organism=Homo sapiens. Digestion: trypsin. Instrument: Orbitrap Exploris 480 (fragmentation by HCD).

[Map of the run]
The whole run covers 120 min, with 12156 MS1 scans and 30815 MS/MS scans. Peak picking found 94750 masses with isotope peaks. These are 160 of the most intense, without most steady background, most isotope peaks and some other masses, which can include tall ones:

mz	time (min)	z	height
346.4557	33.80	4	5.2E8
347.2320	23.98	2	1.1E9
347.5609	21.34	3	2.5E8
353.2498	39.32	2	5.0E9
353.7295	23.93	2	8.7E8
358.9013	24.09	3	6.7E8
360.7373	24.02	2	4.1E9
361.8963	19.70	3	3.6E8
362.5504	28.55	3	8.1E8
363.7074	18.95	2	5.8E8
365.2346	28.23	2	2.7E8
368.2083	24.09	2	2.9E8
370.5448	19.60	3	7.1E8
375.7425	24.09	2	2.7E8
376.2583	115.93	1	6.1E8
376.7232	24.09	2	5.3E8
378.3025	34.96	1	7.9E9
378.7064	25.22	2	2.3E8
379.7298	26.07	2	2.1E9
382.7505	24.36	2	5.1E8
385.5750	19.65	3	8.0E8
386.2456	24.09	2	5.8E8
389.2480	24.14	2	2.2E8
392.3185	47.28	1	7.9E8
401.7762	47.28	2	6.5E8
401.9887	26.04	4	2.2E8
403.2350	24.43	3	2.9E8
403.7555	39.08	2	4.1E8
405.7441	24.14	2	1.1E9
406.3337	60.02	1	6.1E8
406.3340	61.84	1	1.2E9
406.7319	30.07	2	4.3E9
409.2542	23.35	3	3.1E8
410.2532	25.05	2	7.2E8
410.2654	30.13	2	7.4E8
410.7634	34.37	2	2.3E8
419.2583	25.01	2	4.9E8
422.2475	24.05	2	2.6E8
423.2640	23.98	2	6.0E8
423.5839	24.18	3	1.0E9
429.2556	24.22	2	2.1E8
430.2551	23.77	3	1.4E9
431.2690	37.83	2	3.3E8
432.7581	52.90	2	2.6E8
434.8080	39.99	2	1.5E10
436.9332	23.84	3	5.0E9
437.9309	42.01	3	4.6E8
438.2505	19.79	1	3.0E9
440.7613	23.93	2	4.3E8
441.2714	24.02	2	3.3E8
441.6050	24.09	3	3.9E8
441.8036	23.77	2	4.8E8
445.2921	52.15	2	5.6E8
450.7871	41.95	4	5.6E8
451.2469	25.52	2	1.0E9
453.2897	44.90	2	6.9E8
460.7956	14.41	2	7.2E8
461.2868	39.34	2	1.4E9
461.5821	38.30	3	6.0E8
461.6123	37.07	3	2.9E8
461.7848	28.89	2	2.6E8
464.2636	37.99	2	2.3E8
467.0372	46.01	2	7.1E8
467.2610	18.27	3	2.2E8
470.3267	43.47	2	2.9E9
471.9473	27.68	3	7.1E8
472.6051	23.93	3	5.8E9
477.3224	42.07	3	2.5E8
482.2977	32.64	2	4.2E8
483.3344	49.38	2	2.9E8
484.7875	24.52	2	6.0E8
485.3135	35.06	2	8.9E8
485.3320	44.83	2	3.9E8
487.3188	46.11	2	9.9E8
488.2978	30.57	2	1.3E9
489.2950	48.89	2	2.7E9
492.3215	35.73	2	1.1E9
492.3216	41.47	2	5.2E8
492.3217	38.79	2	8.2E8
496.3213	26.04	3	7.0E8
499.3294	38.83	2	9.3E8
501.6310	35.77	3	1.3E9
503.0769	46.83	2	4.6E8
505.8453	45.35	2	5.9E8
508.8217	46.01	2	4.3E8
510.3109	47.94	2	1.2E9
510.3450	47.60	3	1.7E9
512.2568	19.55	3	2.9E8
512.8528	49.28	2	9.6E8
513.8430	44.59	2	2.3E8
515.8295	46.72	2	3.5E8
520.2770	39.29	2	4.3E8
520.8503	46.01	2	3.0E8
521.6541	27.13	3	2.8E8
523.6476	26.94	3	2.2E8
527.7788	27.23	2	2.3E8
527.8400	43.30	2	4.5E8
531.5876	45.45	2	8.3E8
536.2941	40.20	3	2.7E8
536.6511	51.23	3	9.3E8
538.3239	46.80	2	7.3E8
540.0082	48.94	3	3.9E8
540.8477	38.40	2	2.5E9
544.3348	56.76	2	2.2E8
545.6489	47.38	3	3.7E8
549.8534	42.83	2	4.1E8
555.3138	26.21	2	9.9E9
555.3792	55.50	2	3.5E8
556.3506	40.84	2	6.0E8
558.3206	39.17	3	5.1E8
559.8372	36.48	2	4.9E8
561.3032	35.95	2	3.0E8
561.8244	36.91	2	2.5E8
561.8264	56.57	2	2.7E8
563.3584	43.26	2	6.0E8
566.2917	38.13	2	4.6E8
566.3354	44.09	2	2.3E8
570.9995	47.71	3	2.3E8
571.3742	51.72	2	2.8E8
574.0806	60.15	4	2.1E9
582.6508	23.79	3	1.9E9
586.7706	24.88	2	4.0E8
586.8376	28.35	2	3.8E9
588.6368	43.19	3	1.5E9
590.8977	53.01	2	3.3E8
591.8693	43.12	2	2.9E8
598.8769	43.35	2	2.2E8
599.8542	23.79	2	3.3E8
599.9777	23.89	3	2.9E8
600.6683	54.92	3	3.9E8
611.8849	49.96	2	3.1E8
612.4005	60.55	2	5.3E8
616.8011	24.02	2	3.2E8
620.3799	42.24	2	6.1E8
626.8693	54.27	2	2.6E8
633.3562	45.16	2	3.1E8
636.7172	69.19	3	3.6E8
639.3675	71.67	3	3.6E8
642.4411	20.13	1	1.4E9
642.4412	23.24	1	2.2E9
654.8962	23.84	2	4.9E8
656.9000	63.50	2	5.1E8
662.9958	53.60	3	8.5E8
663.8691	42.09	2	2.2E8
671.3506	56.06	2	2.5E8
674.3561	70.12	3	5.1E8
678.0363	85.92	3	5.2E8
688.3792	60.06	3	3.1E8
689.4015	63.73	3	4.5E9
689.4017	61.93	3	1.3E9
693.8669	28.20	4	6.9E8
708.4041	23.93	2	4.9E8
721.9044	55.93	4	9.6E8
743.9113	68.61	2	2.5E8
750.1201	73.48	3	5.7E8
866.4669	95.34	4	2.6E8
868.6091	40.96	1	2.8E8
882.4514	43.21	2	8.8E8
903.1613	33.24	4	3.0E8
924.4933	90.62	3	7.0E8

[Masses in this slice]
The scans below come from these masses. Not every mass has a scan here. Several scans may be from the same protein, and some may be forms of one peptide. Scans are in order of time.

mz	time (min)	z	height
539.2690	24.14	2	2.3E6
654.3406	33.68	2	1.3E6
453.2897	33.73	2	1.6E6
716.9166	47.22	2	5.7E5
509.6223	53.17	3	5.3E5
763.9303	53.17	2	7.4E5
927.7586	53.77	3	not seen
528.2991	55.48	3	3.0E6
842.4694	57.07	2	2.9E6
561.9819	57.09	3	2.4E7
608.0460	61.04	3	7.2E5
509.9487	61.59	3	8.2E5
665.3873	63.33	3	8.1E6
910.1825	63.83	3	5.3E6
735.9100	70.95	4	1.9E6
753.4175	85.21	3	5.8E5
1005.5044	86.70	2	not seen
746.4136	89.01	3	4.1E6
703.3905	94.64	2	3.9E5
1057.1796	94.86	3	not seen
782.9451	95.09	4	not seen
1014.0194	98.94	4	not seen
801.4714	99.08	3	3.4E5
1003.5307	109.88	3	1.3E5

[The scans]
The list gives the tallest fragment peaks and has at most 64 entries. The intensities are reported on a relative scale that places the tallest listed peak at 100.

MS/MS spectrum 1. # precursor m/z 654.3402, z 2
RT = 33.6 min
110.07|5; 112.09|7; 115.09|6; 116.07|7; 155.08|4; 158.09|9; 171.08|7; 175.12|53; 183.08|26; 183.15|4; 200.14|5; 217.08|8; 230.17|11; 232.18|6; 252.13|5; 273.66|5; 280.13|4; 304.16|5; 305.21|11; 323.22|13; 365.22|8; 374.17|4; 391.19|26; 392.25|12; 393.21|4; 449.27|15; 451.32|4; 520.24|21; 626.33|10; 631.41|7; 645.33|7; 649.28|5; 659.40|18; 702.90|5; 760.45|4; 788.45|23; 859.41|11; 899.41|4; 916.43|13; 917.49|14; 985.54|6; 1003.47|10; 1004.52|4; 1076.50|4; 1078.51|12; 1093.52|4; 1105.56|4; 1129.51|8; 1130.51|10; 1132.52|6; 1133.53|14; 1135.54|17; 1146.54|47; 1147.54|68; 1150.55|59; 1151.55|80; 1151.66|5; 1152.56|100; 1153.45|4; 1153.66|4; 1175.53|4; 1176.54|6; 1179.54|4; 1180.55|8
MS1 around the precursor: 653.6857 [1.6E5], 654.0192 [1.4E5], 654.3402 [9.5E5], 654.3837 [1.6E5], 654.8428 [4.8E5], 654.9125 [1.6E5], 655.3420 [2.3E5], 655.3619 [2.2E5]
Ranked matches:
1. [TMTpro]-SGPLEESER | 99%
From: Coiled-coil domain-containing protein 9 (CCDC9, Q9Y3X0)
Marked peaks: 112.09 -> immonium R-NH3, 158.09 -> y1-NH3, 175.12 -> y1, 304.16 -> y2, 305.21 -> tag ion, 374.17 -> y3-NH3, 391.19 -> y3, 392.25 -> b1, 449.27 -> b2, 520.24 -> y4, 631.41 -> a4, 645.33 -> precursor-H2O²⁺, 649.28 -> y5, 659.40 -> b4, 760.45 -> a5, 788.45 -> b5, 859.41 -> y7, 899.41 -> y8-NH3, 916.43 -> y8, 917.49 -> b6, 1004.52 -> b7

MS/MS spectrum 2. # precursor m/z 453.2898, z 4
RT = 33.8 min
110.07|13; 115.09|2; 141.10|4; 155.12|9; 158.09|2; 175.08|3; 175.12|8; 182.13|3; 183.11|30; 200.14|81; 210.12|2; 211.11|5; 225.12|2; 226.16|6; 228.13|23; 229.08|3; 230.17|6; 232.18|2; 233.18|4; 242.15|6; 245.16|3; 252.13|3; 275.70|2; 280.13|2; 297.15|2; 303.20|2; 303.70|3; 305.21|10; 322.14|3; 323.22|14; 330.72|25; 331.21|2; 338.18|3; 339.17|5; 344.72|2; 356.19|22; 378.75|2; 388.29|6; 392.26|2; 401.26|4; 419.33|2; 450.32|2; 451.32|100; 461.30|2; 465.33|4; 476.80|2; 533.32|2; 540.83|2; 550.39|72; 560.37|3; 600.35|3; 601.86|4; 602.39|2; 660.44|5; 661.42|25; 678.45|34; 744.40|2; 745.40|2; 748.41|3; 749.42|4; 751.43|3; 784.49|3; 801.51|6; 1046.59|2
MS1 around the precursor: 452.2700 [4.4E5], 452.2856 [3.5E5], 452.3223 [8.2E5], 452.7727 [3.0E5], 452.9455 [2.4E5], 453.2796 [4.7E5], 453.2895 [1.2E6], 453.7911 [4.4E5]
Ranked matches: none found

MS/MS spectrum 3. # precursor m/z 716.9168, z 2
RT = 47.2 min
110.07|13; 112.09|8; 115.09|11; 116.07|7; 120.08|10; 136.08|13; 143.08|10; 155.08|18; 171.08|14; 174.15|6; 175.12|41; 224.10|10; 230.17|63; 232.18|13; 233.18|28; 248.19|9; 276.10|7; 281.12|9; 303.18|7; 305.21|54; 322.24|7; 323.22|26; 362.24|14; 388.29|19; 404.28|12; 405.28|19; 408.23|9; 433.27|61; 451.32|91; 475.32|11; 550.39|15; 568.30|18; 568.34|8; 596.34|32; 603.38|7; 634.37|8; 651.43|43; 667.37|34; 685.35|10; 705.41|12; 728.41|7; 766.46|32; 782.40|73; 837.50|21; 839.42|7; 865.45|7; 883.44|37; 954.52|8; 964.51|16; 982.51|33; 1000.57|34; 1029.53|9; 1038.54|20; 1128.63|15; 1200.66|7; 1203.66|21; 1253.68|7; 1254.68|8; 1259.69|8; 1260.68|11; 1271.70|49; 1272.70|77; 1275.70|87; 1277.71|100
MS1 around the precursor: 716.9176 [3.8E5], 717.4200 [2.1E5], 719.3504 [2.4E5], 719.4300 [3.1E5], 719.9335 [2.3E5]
Ranked matches:
1. [TMTpro]-QYADTVK[TMTpro] | 99%
From: Monocyte differentiation antigen CD14 (CD14, P08571)
Marked peaks: 136.08 -> immonium Y, 305.21 -> tag ion, 405.28 -> a1, 433.27 -> b1, 451.32 -> y1, 550.39 -> y2, 568.34 -> a2, 596.34 -> b2, 651.43 -> y3, 667.37 -> b3, 766.46 -> y4, 782.40 -> b4, 837.50 -> y5, 883.44 -> b5, 954.52 -> a6, 964.51 -> b6-H2O, 982.51 -> b6, 1000.57 -> y6

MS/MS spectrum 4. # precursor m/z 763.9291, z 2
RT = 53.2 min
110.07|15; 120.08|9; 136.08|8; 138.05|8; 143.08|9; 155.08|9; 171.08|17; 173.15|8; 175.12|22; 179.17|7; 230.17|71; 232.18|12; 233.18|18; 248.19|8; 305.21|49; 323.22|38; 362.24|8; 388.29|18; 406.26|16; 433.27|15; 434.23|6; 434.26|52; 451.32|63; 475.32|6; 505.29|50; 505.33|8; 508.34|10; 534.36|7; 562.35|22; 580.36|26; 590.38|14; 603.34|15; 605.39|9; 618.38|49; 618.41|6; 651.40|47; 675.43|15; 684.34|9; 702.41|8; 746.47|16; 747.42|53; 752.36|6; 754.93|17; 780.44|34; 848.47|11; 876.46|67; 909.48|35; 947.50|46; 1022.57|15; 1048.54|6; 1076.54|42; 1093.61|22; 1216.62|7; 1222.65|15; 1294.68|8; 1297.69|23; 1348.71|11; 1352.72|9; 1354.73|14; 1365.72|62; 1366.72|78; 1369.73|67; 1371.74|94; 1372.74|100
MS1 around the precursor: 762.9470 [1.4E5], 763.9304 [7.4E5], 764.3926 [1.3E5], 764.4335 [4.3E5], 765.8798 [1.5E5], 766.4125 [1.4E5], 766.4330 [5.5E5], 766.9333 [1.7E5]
Ranked matches:
1. [TMTpro]-EALEEAEK[TMTpro] | 99%
From: Laminin subunit beta-1 (LAMB1, P07942)
Marked peaks: 305.21 -> tag ion, 406.26 -> a1, 434.26 -> b1, 451.32 -> y1, 505.29 -> b2, 562.35 -> y2-H2O, 580.36 -> y2, 590.38 -> a3, 618.38 -> b3, 651.40 -> y3, 747.42 -> b4, 754.93 -> precursor-H2O²⁺, 780.44 -> y4, 848.47 -> a5, 876.46 -> b5, 909.48 -> y5, 947.50 -> b6, 1022.57 -> y6, 1048.54 -> a7, 1076.54 -> b7, 1093.61 -> y7

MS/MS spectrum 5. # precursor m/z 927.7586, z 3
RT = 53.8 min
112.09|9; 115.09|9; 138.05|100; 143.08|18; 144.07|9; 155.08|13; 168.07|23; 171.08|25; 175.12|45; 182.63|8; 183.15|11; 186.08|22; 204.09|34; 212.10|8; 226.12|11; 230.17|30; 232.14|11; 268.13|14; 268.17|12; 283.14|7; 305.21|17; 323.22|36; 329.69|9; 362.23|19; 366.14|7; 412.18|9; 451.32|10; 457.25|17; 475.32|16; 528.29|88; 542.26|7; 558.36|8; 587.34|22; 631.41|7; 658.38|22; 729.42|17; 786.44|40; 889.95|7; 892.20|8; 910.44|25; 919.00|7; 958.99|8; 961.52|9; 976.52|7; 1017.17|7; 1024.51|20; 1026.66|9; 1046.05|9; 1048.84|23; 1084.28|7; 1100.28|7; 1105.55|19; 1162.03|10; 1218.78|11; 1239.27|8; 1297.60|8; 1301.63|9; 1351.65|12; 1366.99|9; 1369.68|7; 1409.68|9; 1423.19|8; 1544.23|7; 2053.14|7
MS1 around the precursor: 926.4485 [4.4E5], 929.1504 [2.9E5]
Ranked matches: none found

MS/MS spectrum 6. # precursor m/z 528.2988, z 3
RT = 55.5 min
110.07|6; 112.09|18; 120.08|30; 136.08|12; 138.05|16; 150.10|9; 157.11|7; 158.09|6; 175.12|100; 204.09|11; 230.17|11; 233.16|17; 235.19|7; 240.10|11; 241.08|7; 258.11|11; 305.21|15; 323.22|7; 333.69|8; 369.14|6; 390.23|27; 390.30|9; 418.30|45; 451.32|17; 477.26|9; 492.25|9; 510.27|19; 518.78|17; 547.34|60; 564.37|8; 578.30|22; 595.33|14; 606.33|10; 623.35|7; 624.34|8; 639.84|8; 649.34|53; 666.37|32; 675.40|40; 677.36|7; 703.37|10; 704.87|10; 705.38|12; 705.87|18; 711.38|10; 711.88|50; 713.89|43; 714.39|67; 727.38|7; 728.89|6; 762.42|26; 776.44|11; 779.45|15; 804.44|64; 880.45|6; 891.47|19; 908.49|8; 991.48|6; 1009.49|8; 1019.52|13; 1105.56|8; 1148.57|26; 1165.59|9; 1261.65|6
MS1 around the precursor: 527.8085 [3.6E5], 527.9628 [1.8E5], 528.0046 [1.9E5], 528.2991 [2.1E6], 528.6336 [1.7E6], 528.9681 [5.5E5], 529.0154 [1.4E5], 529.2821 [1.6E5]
Ranked matches:
1. [TMTpro]-LEQEIATYRR | 99%
From: Keratin, type I cytoskeletal 14 (KRT14, P02533) (or a close relative), a common contaminant
Marked peaks: 112.09 -> immonium R-NH3, 136.08 -> immonium Y, 157.11 -> y1-H2O, 158.09 -> y1-NH3, 175.12 -> y1, 240.10 -> int(EQ-H2O), 258.11 -> int(EQ), 305.21 -> tag ion, 333.69 -> y5²⁺, 390.23 -> y6²⁺, 390.30 -> a1, 418.30 -> b1, 477.26 -> y3-NH3, 492.25 -> int(ATYR), 510.27 -> y8-NH3²⁺, 518.78 -> y8²⁺, 547.34 -> b2, 578.30 -> y4-NH3, 595.33 -> y4, 649.34 -> y5-NH3, 666.37 -> y5, 675.40 -> b3, 762.42 -> y6-NH3, 776.44 -> a4, 779.45 -> y6, 804.44 -> b4, 891.47 -> y7-NH3, 908.49 -> y7, 1019.52 -> y8-NH3, 1148.57 -> y9-NH3, 1165.59 -> y9

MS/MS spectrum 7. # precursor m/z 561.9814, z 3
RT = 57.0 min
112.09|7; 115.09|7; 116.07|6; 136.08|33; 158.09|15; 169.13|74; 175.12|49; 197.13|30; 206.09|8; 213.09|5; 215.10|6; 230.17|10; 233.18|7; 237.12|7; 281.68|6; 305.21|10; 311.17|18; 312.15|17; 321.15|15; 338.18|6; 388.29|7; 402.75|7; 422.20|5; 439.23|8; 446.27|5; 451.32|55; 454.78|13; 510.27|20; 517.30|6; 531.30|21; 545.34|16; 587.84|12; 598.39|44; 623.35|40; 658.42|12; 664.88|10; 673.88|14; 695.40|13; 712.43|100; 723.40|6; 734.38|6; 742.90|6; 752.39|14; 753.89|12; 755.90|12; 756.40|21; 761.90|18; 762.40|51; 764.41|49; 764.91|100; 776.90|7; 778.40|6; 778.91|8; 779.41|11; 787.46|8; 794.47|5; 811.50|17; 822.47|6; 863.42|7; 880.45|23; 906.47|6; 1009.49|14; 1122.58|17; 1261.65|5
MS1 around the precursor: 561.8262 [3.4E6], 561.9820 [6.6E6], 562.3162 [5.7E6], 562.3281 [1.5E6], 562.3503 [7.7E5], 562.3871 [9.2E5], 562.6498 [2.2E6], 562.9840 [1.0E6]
Ranked matches:
1. [TMTpro]-TRLEQEIATYR | 99%
From: Keratin, type I cytoskeletal 14 (KRT14, P02533) (or a close relative), a common contaminant
Marked peaks: 112.09 -> immonium R-NH3, 136.08 -> immonium Y, 158.09 -> y1-NH3, 175.12 -> y1, 281.68 -> b2²⁺, 305.21 -> tag ion, 321.15 -> y2-NH3, 338.18 -> y2, 402.75 -> b4²⁺, 422.20 -> y3-NH3, 439.23 -> y3, 510.27 -> y4, 531.30 -> b6²⁺, 545.34 -> b2-NH3, 587.84 -> b7²⁺, 623.35 -> y5, 658.42 -> b3-NH3, 664.88 -> b9-H2O²⁺, 673.88 -> b9²⁺, 734.38 -> y6-H2O, 752.39 -> y6, 787.46 -> b4-NH3, 863.42 -> y7-NH3, 880.45 -> y7, 1009.49 -> y8, 1122.58 -> y9, 1261.65 -> y10-NH3

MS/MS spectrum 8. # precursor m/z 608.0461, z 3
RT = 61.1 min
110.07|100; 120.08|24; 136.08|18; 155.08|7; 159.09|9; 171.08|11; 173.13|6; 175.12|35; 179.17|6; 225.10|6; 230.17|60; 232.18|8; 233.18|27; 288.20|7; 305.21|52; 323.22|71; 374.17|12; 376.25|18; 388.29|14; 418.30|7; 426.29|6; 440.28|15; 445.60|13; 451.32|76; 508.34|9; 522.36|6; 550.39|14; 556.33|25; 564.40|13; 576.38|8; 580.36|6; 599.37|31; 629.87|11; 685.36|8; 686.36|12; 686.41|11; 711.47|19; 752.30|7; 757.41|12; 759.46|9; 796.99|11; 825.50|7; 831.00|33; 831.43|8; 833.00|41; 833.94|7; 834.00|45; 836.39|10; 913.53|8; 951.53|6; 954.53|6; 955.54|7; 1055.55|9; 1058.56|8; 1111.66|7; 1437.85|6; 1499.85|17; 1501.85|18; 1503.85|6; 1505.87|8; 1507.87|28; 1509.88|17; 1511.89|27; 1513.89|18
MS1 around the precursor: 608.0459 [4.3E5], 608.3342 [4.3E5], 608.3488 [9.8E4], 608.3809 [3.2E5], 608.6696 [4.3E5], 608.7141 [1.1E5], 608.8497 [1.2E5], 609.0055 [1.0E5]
Ranked matches:
1. [TMTpro]-AK[TMTpro]TSDFLK[TMTpro] | 98%
From: Actin-related protein 2/3 complex subunit 2 (ARPC2, O15144)
Marked peaks: 120.08 -> immonium F, 305.21 -> tag ion, 376.25 -> b1, 451.32 -> y1, 556.33 -> b5²⁺, 564.40 -> y2, 629.87 -> b6²⁺, 686.41 -> b7²⁺, 711.47 -> y3, 913.53 -> y5, 1111.66 -> b5

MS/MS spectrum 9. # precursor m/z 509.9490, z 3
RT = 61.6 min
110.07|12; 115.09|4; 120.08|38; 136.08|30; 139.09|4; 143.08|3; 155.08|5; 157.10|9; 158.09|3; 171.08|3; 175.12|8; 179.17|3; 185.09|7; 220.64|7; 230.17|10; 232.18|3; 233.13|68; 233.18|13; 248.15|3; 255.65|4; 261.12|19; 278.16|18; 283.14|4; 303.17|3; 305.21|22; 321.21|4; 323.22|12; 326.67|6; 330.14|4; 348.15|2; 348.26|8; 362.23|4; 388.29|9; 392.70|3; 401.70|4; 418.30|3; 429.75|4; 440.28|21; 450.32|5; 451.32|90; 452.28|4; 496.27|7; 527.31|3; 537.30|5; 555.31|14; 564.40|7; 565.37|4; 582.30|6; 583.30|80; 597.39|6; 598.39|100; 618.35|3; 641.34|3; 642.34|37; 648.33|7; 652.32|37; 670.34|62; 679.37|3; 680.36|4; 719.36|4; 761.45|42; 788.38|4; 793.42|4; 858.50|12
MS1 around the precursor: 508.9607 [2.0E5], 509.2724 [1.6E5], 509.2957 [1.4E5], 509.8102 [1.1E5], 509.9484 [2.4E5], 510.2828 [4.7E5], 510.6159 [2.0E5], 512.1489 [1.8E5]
Ranked matches:
1. [TMTpro]-DYSPYFK[TMTpro] | 98%
From: Keratin, type I cytoskeletal 14 (KRT14, P02533) (or a close relative), a common contaminant
Marked peaks: 120.08 -> immonium F, 136.08 -> immonium Y, 157.10 -> int(SP-CO), 185.09 -> int(SP), 233.13 -> int(PY-CO), 261.12 -> int(PY), 305.21 -> tag ion, 330.14 -> int(YSP-H2O), 348.15 -> int(YSP), 429.75 -> y4²⁺, 451.32 -> y1, 555.31 -> a2, 583.30 -> b2, 598.39 -> y2, 642.34 -> a3, 652.32 -> b3-H2O, 670.34 -> b3, 761.45 -> y3, 858.50 -> y4

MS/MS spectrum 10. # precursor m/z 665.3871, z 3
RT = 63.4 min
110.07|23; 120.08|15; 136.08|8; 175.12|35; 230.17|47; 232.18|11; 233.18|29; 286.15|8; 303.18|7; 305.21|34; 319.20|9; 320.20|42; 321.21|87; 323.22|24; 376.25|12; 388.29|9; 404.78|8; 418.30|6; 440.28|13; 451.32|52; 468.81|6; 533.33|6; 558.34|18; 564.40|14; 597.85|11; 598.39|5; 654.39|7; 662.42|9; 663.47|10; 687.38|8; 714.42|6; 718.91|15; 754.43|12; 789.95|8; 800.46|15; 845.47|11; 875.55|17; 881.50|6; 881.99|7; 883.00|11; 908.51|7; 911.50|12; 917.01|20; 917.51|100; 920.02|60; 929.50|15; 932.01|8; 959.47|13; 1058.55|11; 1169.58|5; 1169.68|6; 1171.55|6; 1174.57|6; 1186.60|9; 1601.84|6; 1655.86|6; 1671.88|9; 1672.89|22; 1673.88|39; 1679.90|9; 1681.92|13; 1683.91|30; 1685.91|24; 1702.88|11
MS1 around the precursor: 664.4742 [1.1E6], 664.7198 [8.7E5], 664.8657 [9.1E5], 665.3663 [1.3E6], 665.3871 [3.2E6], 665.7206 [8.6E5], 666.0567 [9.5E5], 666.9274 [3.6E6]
Ranked matches:
1. [TMTpro]-AK[TMTpro]QEELEAALQR | 99%
From: Keratin, type II cytoskeletal 7 (KRT7, P08729) (or a close relative)
Marked peaks: 175.12 -> y1, 286.15 -> y2-NH3, 303.18 -> y2, 305.21 -> tag ion, 376.25 -> b1, 404.78 -> b2²⁺, 468.81 -> b3²⁺, 533.33 -> b4²⁺, 558.34 -> y5, 597.85 -> b5²⁺, 654.39 -> b6²⁺, 687.38 -> y6, 718.91 -> b7²⁺, 754.43 -> b8²⁺, 789.95 -> b9²⁺, 800.46 -> y7, 929.50 -> y8, 1058.55 -> y9, 1169.58 -> y10-NH3, 1186.60 -> y10

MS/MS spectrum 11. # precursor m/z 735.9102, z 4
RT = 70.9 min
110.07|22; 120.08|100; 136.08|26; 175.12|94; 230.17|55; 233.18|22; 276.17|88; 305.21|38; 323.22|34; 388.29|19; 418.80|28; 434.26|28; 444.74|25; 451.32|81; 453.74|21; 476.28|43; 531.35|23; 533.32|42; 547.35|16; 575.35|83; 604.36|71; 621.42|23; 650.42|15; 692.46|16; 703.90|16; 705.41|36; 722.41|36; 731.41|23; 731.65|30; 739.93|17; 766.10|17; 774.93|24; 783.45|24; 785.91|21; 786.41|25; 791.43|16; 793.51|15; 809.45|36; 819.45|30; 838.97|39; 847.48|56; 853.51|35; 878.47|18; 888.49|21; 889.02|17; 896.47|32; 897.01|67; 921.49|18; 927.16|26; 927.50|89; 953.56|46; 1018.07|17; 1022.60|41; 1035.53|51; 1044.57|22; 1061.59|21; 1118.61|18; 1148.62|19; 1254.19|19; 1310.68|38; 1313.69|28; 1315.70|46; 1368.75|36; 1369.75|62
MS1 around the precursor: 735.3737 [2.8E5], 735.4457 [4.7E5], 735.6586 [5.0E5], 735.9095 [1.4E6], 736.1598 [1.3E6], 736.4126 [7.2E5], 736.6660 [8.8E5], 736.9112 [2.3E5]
Ranked matches:
1. [TMTpro]-EVATNSELVQSGK[TMTpro]SEISELRR | 99%
From: Keratin, type I cytoskeletal 14 (KRT14, P02533) (or a close relative), a common contaminant
Marked peaks: 175.12 -> y1, 305.21 -> tag ion, 434.26 -> b1, 533.32 -> b2, 604.36 -> b3, 705.41 -> b4, 731.41 -> precursor-H2O⁴⁺, 731.65 -> precursor-NH3⁴⁺, 739.93 -> y10²⁺, 774.93 -> y11-NH3²⁺, 783.45 -> y11²⁺, 819.45 -> b5, 838.97 -> y12-NH3²⁺, 847.48 -> y12²⁺, 888.49 -> y13-NH3²⁺, 897.01 -> y13²⁺, 953.56 -> y14²⁺, 1018.07 -> y15²⁺, 1035.53 -> b7, 1061.59 -> y16²⁺, 1118.61 -> y17²⁺, 1148.62 -> b8, 1254.19 -> y20²⁺

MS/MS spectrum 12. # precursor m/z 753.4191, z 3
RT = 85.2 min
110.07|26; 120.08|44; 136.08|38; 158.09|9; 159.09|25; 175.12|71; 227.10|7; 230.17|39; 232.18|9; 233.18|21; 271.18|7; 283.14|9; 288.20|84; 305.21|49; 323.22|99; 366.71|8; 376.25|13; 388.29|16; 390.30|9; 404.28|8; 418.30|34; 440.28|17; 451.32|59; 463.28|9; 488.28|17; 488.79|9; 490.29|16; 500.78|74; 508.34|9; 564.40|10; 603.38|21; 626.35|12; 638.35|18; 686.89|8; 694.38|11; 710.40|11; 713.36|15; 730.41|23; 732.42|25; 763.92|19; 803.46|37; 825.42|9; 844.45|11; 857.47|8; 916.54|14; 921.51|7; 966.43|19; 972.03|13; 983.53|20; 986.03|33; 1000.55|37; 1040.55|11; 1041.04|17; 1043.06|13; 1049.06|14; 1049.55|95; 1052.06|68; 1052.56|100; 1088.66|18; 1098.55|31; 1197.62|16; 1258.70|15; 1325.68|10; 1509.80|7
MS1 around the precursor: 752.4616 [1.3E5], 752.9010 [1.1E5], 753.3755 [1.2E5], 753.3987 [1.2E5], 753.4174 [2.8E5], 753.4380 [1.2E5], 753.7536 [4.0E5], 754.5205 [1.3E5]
Ranked matches:
1. [TMTpro]-GQLEALQVDGGRLEAELR | 99%
From: Keratin, type II cytoskeletal 7 (KRT7, P08729) (or a close relative)
Marked peaks: 158.09 -> y1-NH3, 175.12 -> y1, 271.18 -> y2-NH3, 288.20 -> y2, 305.21 -> tag ion, 488.28 -> y4, 490.29 -> b2, 500.78 -> y9²⁺, 603.38 -> b3, 730.41 -> y6, 732.42 -> b4, 763.92 -> y14²⁺, 803.46 -> b5, 916.54 -> b6, 921.51 -> b15²⁺, 983.53 -> y9-NH3, 986.03 -> b16²⁺, 1000.55 -> y9, 1098.55 -> y10-NH3, 1197.62 -> y11-NH3, 1258.70 -> b9, 1325.68 -> y12-NH3, 1509.80 -> y14-NH3

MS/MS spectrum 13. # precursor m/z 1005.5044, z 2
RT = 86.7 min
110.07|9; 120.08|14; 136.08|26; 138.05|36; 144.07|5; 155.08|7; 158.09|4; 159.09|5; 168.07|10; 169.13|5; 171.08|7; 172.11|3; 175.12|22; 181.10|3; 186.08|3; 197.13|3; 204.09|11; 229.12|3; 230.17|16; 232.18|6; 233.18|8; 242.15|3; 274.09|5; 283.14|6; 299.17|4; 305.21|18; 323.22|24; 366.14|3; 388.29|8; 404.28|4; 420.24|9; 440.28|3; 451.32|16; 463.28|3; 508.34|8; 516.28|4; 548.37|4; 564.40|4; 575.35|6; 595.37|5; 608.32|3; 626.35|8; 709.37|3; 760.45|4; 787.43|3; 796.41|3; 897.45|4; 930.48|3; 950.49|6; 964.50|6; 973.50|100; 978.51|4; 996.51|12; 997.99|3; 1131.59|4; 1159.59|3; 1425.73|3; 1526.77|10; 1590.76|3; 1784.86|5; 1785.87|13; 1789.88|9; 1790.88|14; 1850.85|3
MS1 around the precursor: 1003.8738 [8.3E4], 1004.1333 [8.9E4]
Ranked matches:
1. [TMTpro]-DTSTSTVYM[Oxidation]ELSSLR | 99%
From: Immunoglobulin heavy variable 1-46 (IGHV1-46, P01743)
Marked peaks: 136.08 -> immonium Y, 158.09 -> y1-NH3, 175.12 -> y1, 305.21 -> tag ion, 420.24 -> b1, 575.35 -> y5, 608.32 -> b3, 709.37 -> b4, 787.43 -> y7-CH4SO, 796.41 -> b5, 897.45 -> b6, 950.49 -> y8-CH4SO, 973.50 -> precursor-CH4SO²⁺, 978.51 -> b7-H2O, 996.51 -> b7, 1131.59 -> a8, 1159.59 -> b8, 1526.77 -> y14-CH4SO, 1590.76 -> y14

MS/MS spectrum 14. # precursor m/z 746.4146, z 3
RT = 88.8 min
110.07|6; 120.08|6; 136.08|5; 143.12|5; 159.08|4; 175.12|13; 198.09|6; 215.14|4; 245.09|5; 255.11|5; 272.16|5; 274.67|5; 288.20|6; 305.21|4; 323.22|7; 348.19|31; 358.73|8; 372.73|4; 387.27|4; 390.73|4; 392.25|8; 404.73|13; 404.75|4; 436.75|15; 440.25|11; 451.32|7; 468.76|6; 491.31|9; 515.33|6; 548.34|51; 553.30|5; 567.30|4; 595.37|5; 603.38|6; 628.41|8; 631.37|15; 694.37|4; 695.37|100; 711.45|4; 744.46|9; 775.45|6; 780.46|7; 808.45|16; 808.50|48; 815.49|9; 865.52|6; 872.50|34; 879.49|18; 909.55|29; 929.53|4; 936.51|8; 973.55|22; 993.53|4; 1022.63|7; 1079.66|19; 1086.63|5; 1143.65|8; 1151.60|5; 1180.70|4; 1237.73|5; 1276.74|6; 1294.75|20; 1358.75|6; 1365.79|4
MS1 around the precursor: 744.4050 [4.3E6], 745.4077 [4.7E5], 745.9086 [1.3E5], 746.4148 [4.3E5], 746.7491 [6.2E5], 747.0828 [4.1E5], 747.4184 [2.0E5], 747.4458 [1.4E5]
Ranked matches:
1. [TMTpro]-SVGM[Oxidation]IAGGTGITPM[Oxidation]LQVIR | 99%
From: NADH-cytochrome b5 reductase 3 (CYB5R3, P00387)
Marked peaks: 159.08 -> int(GT), 175.12 -> y1, 215.14 -> int(IT), 245.09 -> int(PM[Oxidation]), 272.16 -> int(TGI), 288.20 -> y2, 305.21 -> tag ion, 387.27 -> y3, 392.25 -> b1, 404.75 -> y7-CH4SO²⁺, 436.75 -> y7²⁺, 491.31 -> b2, 515.33 -> y4, 548.34 -> b3, 628.41 -> y5, 631.37 -> b4-CH4SO, 695.37 -> b4, 711.45 -> y6-CH4SO, 744.46 -> b5-CH4SO, 775.45 -> y6, 780.46 -> a5, 808.45 -> b5, 808.50 -> y7-CH4SO, 815.49 -> b6-CH4SO, 872.50 -> y7, 879.49 -> b6, 909.55 -> y8-CH4SO, 936.51 -> b7, 973.55 -> y8, 993.53 -> b8, 1022.63 -> y9-CH4SO, 1079.66 -> y10-CH4SO, 1086.63 -> y9, 1143.65 -> y10, 1151.60 -> b10, 1180.70 -> y11-CH4SO, 1237.73 -> y12-CH4SO, 1294.75 -> y13-CH4SO, 1358.75 -> y13, 1365.79 -> y14-CH4SO

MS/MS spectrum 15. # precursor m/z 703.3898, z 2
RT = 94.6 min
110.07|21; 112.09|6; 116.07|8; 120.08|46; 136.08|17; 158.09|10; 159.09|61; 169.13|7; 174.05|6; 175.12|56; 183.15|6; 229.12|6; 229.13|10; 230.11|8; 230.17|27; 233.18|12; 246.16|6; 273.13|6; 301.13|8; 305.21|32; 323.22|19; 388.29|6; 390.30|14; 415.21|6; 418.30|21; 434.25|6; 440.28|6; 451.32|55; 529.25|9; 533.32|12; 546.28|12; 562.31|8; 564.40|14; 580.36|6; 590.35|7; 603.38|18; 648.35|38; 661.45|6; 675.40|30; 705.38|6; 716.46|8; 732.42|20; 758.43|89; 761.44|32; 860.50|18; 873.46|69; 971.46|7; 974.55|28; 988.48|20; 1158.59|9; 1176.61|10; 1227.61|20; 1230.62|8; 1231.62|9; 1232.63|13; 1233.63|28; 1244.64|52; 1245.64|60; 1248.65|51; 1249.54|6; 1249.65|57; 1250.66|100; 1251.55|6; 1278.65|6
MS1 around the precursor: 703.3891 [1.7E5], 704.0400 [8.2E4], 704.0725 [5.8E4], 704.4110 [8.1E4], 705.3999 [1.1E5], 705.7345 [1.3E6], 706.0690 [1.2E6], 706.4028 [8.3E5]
Ranked matches:
1. [TMTpro]-LDDLVNWAR | 99%
From: NADH dehydrogenase [ubiquinone] iron-sulfur protein 7, mitochondrial (NDUFS7, O75251)
Marked peaks: 112.09 -> immonium R-NH3, 158.09 -> y1-NH3, 159.09 -> immonium W, 175.12 -> y1, 229.13 -> y2-NH3, 246.16 -> y2, 305.21 -> tag ion, 390.30 -> a1, 415.21 -> y3-NH3, 418.30 -> b1, 529.25 -> y4-NH3, 533.32 -> b2, 546.28 -> y4, 648.35 -> b3, 758.43 -> y6, 761.44 -> b4, 860.50 -> b5, 873.46 -> y7, 971.46 -> y8-NH3, 974.55 -> b6, 988.48 -> y8

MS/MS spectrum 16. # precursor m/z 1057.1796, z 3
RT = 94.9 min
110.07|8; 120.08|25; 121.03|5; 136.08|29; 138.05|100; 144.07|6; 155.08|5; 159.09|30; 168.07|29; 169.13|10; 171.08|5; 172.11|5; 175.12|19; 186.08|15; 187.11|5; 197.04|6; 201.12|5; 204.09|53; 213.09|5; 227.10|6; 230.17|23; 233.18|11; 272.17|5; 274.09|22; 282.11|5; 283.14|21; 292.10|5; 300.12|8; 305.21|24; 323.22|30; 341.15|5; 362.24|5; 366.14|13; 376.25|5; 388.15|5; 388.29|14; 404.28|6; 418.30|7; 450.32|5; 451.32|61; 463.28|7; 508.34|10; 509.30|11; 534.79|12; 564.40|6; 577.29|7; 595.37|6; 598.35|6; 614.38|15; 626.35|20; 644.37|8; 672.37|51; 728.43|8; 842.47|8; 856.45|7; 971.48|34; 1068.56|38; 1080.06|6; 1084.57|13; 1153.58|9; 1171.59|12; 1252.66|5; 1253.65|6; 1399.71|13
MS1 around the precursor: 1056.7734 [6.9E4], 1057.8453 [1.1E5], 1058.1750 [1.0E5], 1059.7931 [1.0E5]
Ranked matches:
1. [TMTpro]-GFYPSDISVEWESN[Deamidated]GQPENNYK[TMTpro] | 85%
2. none of these | 15%
From: Immunoglobulin heavy constant gamma 2 (IGHG2, P01859)
Marked peaks: 120.08 -> immonium F, 136.08 -> immonium Y, 159.09 -> immonium W, 187.11 -> int(SV), 201.12 -> int(IS), 227.10 -> int(PE), 282.11 -> int(PSD-H2O), 283.14 -> int(GQP), 300.12 -> int(PSD), 305.21 -> tag ion, 341.15 -> int(PEN), 362.24 -> b1, 388.15 -> int(SN[Deamidated]GQ), 451.32 -> y1, 509.30 -> b2, 534.79 -> y6²⁺, 614.38 -> y2, 644.37 -> a3, 672.37 -> b3, 728.43 -> y3, 842.47 -> y4, 856.45 -> b5, 971.48 -> b6, 1068.56 -> y6, 1084.57 -> b7, 1153.58 -> b8-H2O, 1171.59 -> b8, 1252.66 -> b9-H2O, 1253.65 -> y8, 1399.71 -> b10

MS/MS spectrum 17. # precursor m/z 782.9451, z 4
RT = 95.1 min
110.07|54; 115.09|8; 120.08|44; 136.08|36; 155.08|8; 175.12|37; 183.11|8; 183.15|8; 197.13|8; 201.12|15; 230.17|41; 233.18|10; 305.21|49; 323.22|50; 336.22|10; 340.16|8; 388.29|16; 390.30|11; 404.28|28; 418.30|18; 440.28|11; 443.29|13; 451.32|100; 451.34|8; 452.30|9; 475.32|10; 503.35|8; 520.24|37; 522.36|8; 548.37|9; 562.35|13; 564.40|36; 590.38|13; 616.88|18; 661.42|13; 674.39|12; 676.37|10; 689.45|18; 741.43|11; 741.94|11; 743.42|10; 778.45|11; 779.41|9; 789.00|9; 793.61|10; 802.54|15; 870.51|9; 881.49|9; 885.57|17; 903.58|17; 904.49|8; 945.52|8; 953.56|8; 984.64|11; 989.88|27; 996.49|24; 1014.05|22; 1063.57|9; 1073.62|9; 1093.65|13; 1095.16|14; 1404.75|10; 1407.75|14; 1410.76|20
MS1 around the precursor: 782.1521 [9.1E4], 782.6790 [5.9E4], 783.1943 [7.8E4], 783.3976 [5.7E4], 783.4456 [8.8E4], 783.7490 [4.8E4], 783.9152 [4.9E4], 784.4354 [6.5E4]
Ranked matches:
1. [TMTpro]-VVSVLTVVHQDWLN[Deamidated]GK[TMTpro]EYK[TMTpro] isolated at M+1 | 90%
From: Immunoglobulin heavy constant gamma 2 (IGHG2, P01859)
Marked peaks: 110.07 -> immonium H, 136.08 -> immonium Y, 305.21 -> tag ion, 404.28 -> b1, 451.32 -> y1, 503.35 -> b2, 590.38 -> b3, 616.88 -> y5²⁺, 674.39 -> y6²⁺, 676.37 -> y11³⁺, 689.45 -> b4, 741.43 -> b11²⁺, 741.94 -> b11²⁺ 13C, 743.42 -> y3, 778.45 -> precursor-NH3⁴⁺, 802.54 -> b5, 881.49 -> y9²⁺, 885.57 -> b6-H2O, 903.58 -> b6, 945.52 -> y10²⁺, 984.64 -> b7-H2O, 1014.05 -> y11²⁺, 1063.57 -> y12²⁺

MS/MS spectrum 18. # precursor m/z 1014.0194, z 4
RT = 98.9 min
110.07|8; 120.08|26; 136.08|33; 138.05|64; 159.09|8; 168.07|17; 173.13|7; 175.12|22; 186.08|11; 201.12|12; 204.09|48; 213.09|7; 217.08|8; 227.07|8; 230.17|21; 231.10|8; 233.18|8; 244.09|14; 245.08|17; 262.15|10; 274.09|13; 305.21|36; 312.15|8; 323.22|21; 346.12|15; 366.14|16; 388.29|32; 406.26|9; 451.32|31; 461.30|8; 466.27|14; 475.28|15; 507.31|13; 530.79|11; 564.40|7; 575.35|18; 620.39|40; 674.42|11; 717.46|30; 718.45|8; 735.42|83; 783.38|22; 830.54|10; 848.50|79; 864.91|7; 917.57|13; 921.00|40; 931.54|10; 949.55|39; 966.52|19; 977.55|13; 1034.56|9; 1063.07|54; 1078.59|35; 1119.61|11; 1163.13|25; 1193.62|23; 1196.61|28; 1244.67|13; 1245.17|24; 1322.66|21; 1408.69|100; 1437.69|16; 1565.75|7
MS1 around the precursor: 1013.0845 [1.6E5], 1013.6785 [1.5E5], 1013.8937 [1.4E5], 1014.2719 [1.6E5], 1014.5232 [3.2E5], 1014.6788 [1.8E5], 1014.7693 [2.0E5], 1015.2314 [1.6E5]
Ranked matches: unidentified

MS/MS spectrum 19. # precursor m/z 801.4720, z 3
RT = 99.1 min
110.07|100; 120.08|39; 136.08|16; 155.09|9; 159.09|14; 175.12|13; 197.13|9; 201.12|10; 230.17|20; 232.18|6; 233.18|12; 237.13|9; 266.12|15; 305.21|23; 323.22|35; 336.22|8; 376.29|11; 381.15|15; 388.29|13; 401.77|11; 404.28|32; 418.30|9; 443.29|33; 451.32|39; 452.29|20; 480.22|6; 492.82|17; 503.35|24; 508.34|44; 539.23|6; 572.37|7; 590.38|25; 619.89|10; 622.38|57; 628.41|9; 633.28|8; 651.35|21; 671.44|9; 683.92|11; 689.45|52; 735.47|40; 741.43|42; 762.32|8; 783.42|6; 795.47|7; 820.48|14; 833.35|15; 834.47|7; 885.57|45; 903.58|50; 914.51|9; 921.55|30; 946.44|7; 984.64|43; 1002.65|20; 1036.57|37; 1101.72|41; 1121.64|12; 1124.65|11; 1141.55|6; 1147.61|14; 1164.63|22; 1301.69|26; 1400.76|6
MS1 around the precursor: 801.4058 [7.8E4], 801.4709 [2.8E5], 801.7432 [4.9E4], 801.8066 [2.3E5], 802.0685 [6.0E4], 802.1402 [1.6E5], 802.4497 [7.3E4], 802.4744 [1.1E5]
Ranked matches:
1. [TMTpro]-VVSVLTVVHQDWLNGK[TMTpro] | 99%
From: Immunoglobulin heavy constant gamma 2 (IGHG2, P01859)
Marked peaks: 110.07 -> immonium H, 159.09 -> immonium W, 201.12 -> int(TV), 237.13 -> int(VH), 266.12 -> int(HQ), 305.21 -> tag ion, 376.29 -> a1, 381.15 -> int(HQD), 404.28 -> b1, 451.32 -> y1, 480.22 -> int(VHQD), 503.35 -> b2, 508.34 -> y2, 572.37 -> b3-H2O, 590.38 -> b3, 619.89 -> b9²⁺, 622.38 -> y3, 651.35 -> y8²⁺, 671.44 -> b4-H2O, 683.92 -> b10²⁺, 689.45 -> b4, 735.47 -> y4, 741.43 -> b11²⁺, 795.47 -> precursor-H2O³⁺, 834.47 -> b12²⁺, 885.57 -> b6-H2O, 903.58 -> b6, 921.55 -> y5, 984.64 -> b7-H2O, 1002.65 -> b7, 1036.57 -> y6, 1101.72 -> b8, 1147.61 -> y7-NH3, 1164.63 -> y7, 1301.69 -> y8, 1400.76 -> y9

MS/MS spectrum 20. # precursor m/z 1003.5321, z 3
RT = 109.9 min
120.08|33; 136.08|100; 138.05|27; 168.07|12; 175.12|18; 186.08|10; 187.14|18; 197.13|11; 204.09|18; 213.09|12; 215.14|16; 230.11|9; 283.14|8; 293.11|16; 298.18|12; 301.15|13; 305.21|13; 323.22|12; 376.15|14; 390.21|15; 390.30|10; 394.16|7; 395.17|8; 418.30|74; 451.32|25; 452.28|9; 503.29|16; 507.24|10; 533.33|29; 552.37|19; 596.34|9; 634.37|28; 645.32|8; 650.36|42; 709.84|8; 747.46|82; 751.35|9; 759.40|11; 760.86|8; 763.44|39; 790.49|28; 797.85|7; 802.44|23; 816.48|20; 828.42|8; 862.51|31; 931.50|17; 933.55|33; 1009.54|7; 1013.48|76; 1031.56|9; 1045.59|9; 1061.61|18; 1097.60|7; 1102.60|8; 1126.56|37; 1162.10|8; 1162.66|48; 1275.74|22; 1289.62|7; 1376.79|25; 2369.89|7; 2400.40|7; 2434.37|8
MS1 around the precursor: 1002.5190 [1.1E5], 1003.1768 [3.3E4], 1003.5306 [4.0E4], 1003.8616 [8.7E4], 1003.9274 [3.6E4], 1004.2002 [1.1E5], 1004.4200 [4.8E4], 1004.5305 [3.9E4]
Ranked matches:
1. [TMTpro]-LDTLC[Trioxidation]DLYETLTITQAVIFINTR | 45%
2. [TMTpro]-LDTLC[Trioxidation]DLYETLTITQAVIFLNTR | 45%
Leucine and isoleucine cannot be told apart here.
From: Eukaryotic initiation factor 4A-I (EIF4A1, P60842) (or a close relative)
Marked peaks for the first candidate: 120.08 -> immonium F, 136.08 -> immonium Y, 175.12 -> y1, 187.14 -> int(TL-CO), 197.13 -> int(TL-H2O), 215.14 -> int(TL), 230.11 -> int(TQ), 283.14 -> int(TQA-H2O), 293.11 -> int(YE), 301.15 -> int(TQA), 305.21 -> tag ion, 376.15 -> int(YET-H2O), 390.21 -> y3, 390.30 -> a1, 394.16 -> int(YET), 418.30 -> b1, 503.29 -> y4, 507.24 -> int(LYET), 533.33 -> b2, 634.37 -> b3, 650.36 -> y5, 747.46 -> b4, 763.44 -> y6, 862.51 -> y7, 933.55 -> y8, 1013.48 -> b6, 1061.61 -> y9, 1126.56 -> b7, 1162.66 -> y10, 1275.74 -> y11, 1289.62 -> b8, 1376.79 -> y12

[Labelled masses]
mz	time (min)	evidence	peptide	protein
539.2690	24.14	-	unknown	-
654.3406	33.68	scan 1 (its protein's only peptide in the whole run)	[TMTpro]-SGPLEESER	CCDC9 (rests on one peptide)
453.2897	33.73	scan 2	unknown	-
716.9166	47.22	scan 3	[TMTpro]-QYADTVK[TMTpro]	CD14
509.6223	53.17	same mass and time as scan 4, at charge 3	[TMTpro]-EALEEAEK[TMTpro]	LAMB1
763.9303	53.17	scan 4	[TMTpro]-EALEEAEK[TMTpro]	LAMB1
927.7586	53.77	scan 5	unknown	-
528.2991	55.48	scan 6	[TMTpro]-LEQEIATYRR	KRT14 (or a close relative), a contaminant
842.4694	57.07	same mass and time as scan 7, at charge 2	[TMTpro]-TRLEQEIATYR	KRT14 (or a close relative), a contaminant
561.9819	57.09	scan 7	[TMTpro]-TRLEQEIATYR	KRT14 (or a close relative), a contaminant
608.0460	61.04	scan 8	[TMTpro]-AK[TMTpro]TSDFLK[TMTpro]	ARPC2
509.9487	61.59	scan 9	[TMTpro]-DYSPYFK[TMTpro]	KRT14 (or a close relative), a contaminant
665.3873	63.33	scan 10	[TMTpro]-AK[TMTpro]QEELEAALQR	KRT7 (or a close relative)
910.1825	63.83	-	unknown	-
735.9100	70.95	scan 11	[TMTpro]-EVATNSELVQSGK[TMTpro]SEISELRR	KRT14 (or a close relative), a contaminant
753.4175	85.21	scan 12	[TMTpro]-GQLEALQVDGGRLEAELR	KRT7 (or a close relative)
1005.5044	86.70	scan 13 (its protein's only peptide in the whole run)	[TMTpro]-DTSTSTVYM[Oxidation]ELSSLR	IGHV1-46 (rests on one peptide)
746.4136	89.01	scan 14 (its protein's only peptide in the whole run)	[TMTpro]-SVGM[Oxidation]IAGGTGITPM[Oxidation]LQVIR	CYB5R3 (rests on one peptide)
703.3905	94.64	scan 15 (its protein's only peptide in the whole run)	[TMTpro]-LDDLVNWAR	NDUFS7 (rests on one peptide)
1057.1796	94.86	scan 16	[TMTpro]-GFYPSDISVEWESN[Deamidated]GQPENNYK[TMTpro]	IGHG2
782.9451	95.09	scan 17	[TMTpro]-VVSVLTVVHQDWLN[Deamidated]GK[TMTpro]EYK[TMTpro] isolated at M+1	IGHG2
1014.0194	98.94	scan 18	unknown	-
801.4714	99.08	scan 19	[TMTpro]-VVSVLTVVHQDWLNGK[TMTpro]	IGHG2
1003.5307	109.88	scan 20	[TMTpro]-LDTLC[Trioxidation]DLYETLTITQAVIFINTR (I or L uncertain)	EIF4A1 (or a close relative)

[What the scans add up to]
- Scans 6, 7, 9 and 11: 4 peptides of Keratin, type I cytoskeletal 14 (KRT14, P02533), a common contaminant. These scans cover residues 161-167, 316-336 and 406-417 of its 472 residues. Each could also come from a close relative.
- Scans 10 and 12: 2 peptides of Keratin, type II cytoskeletal 7 (KRT7, P08729). These scans cover residues 150-167 and 352-363 of its 469 residues.
- Scans 16, 17 and 19: 3 peptides of Immunoglobulin heavy constant gamma 2 (IGHG2, P01859). These scans cover residues 181-199 and 250-271 of its 395 residues.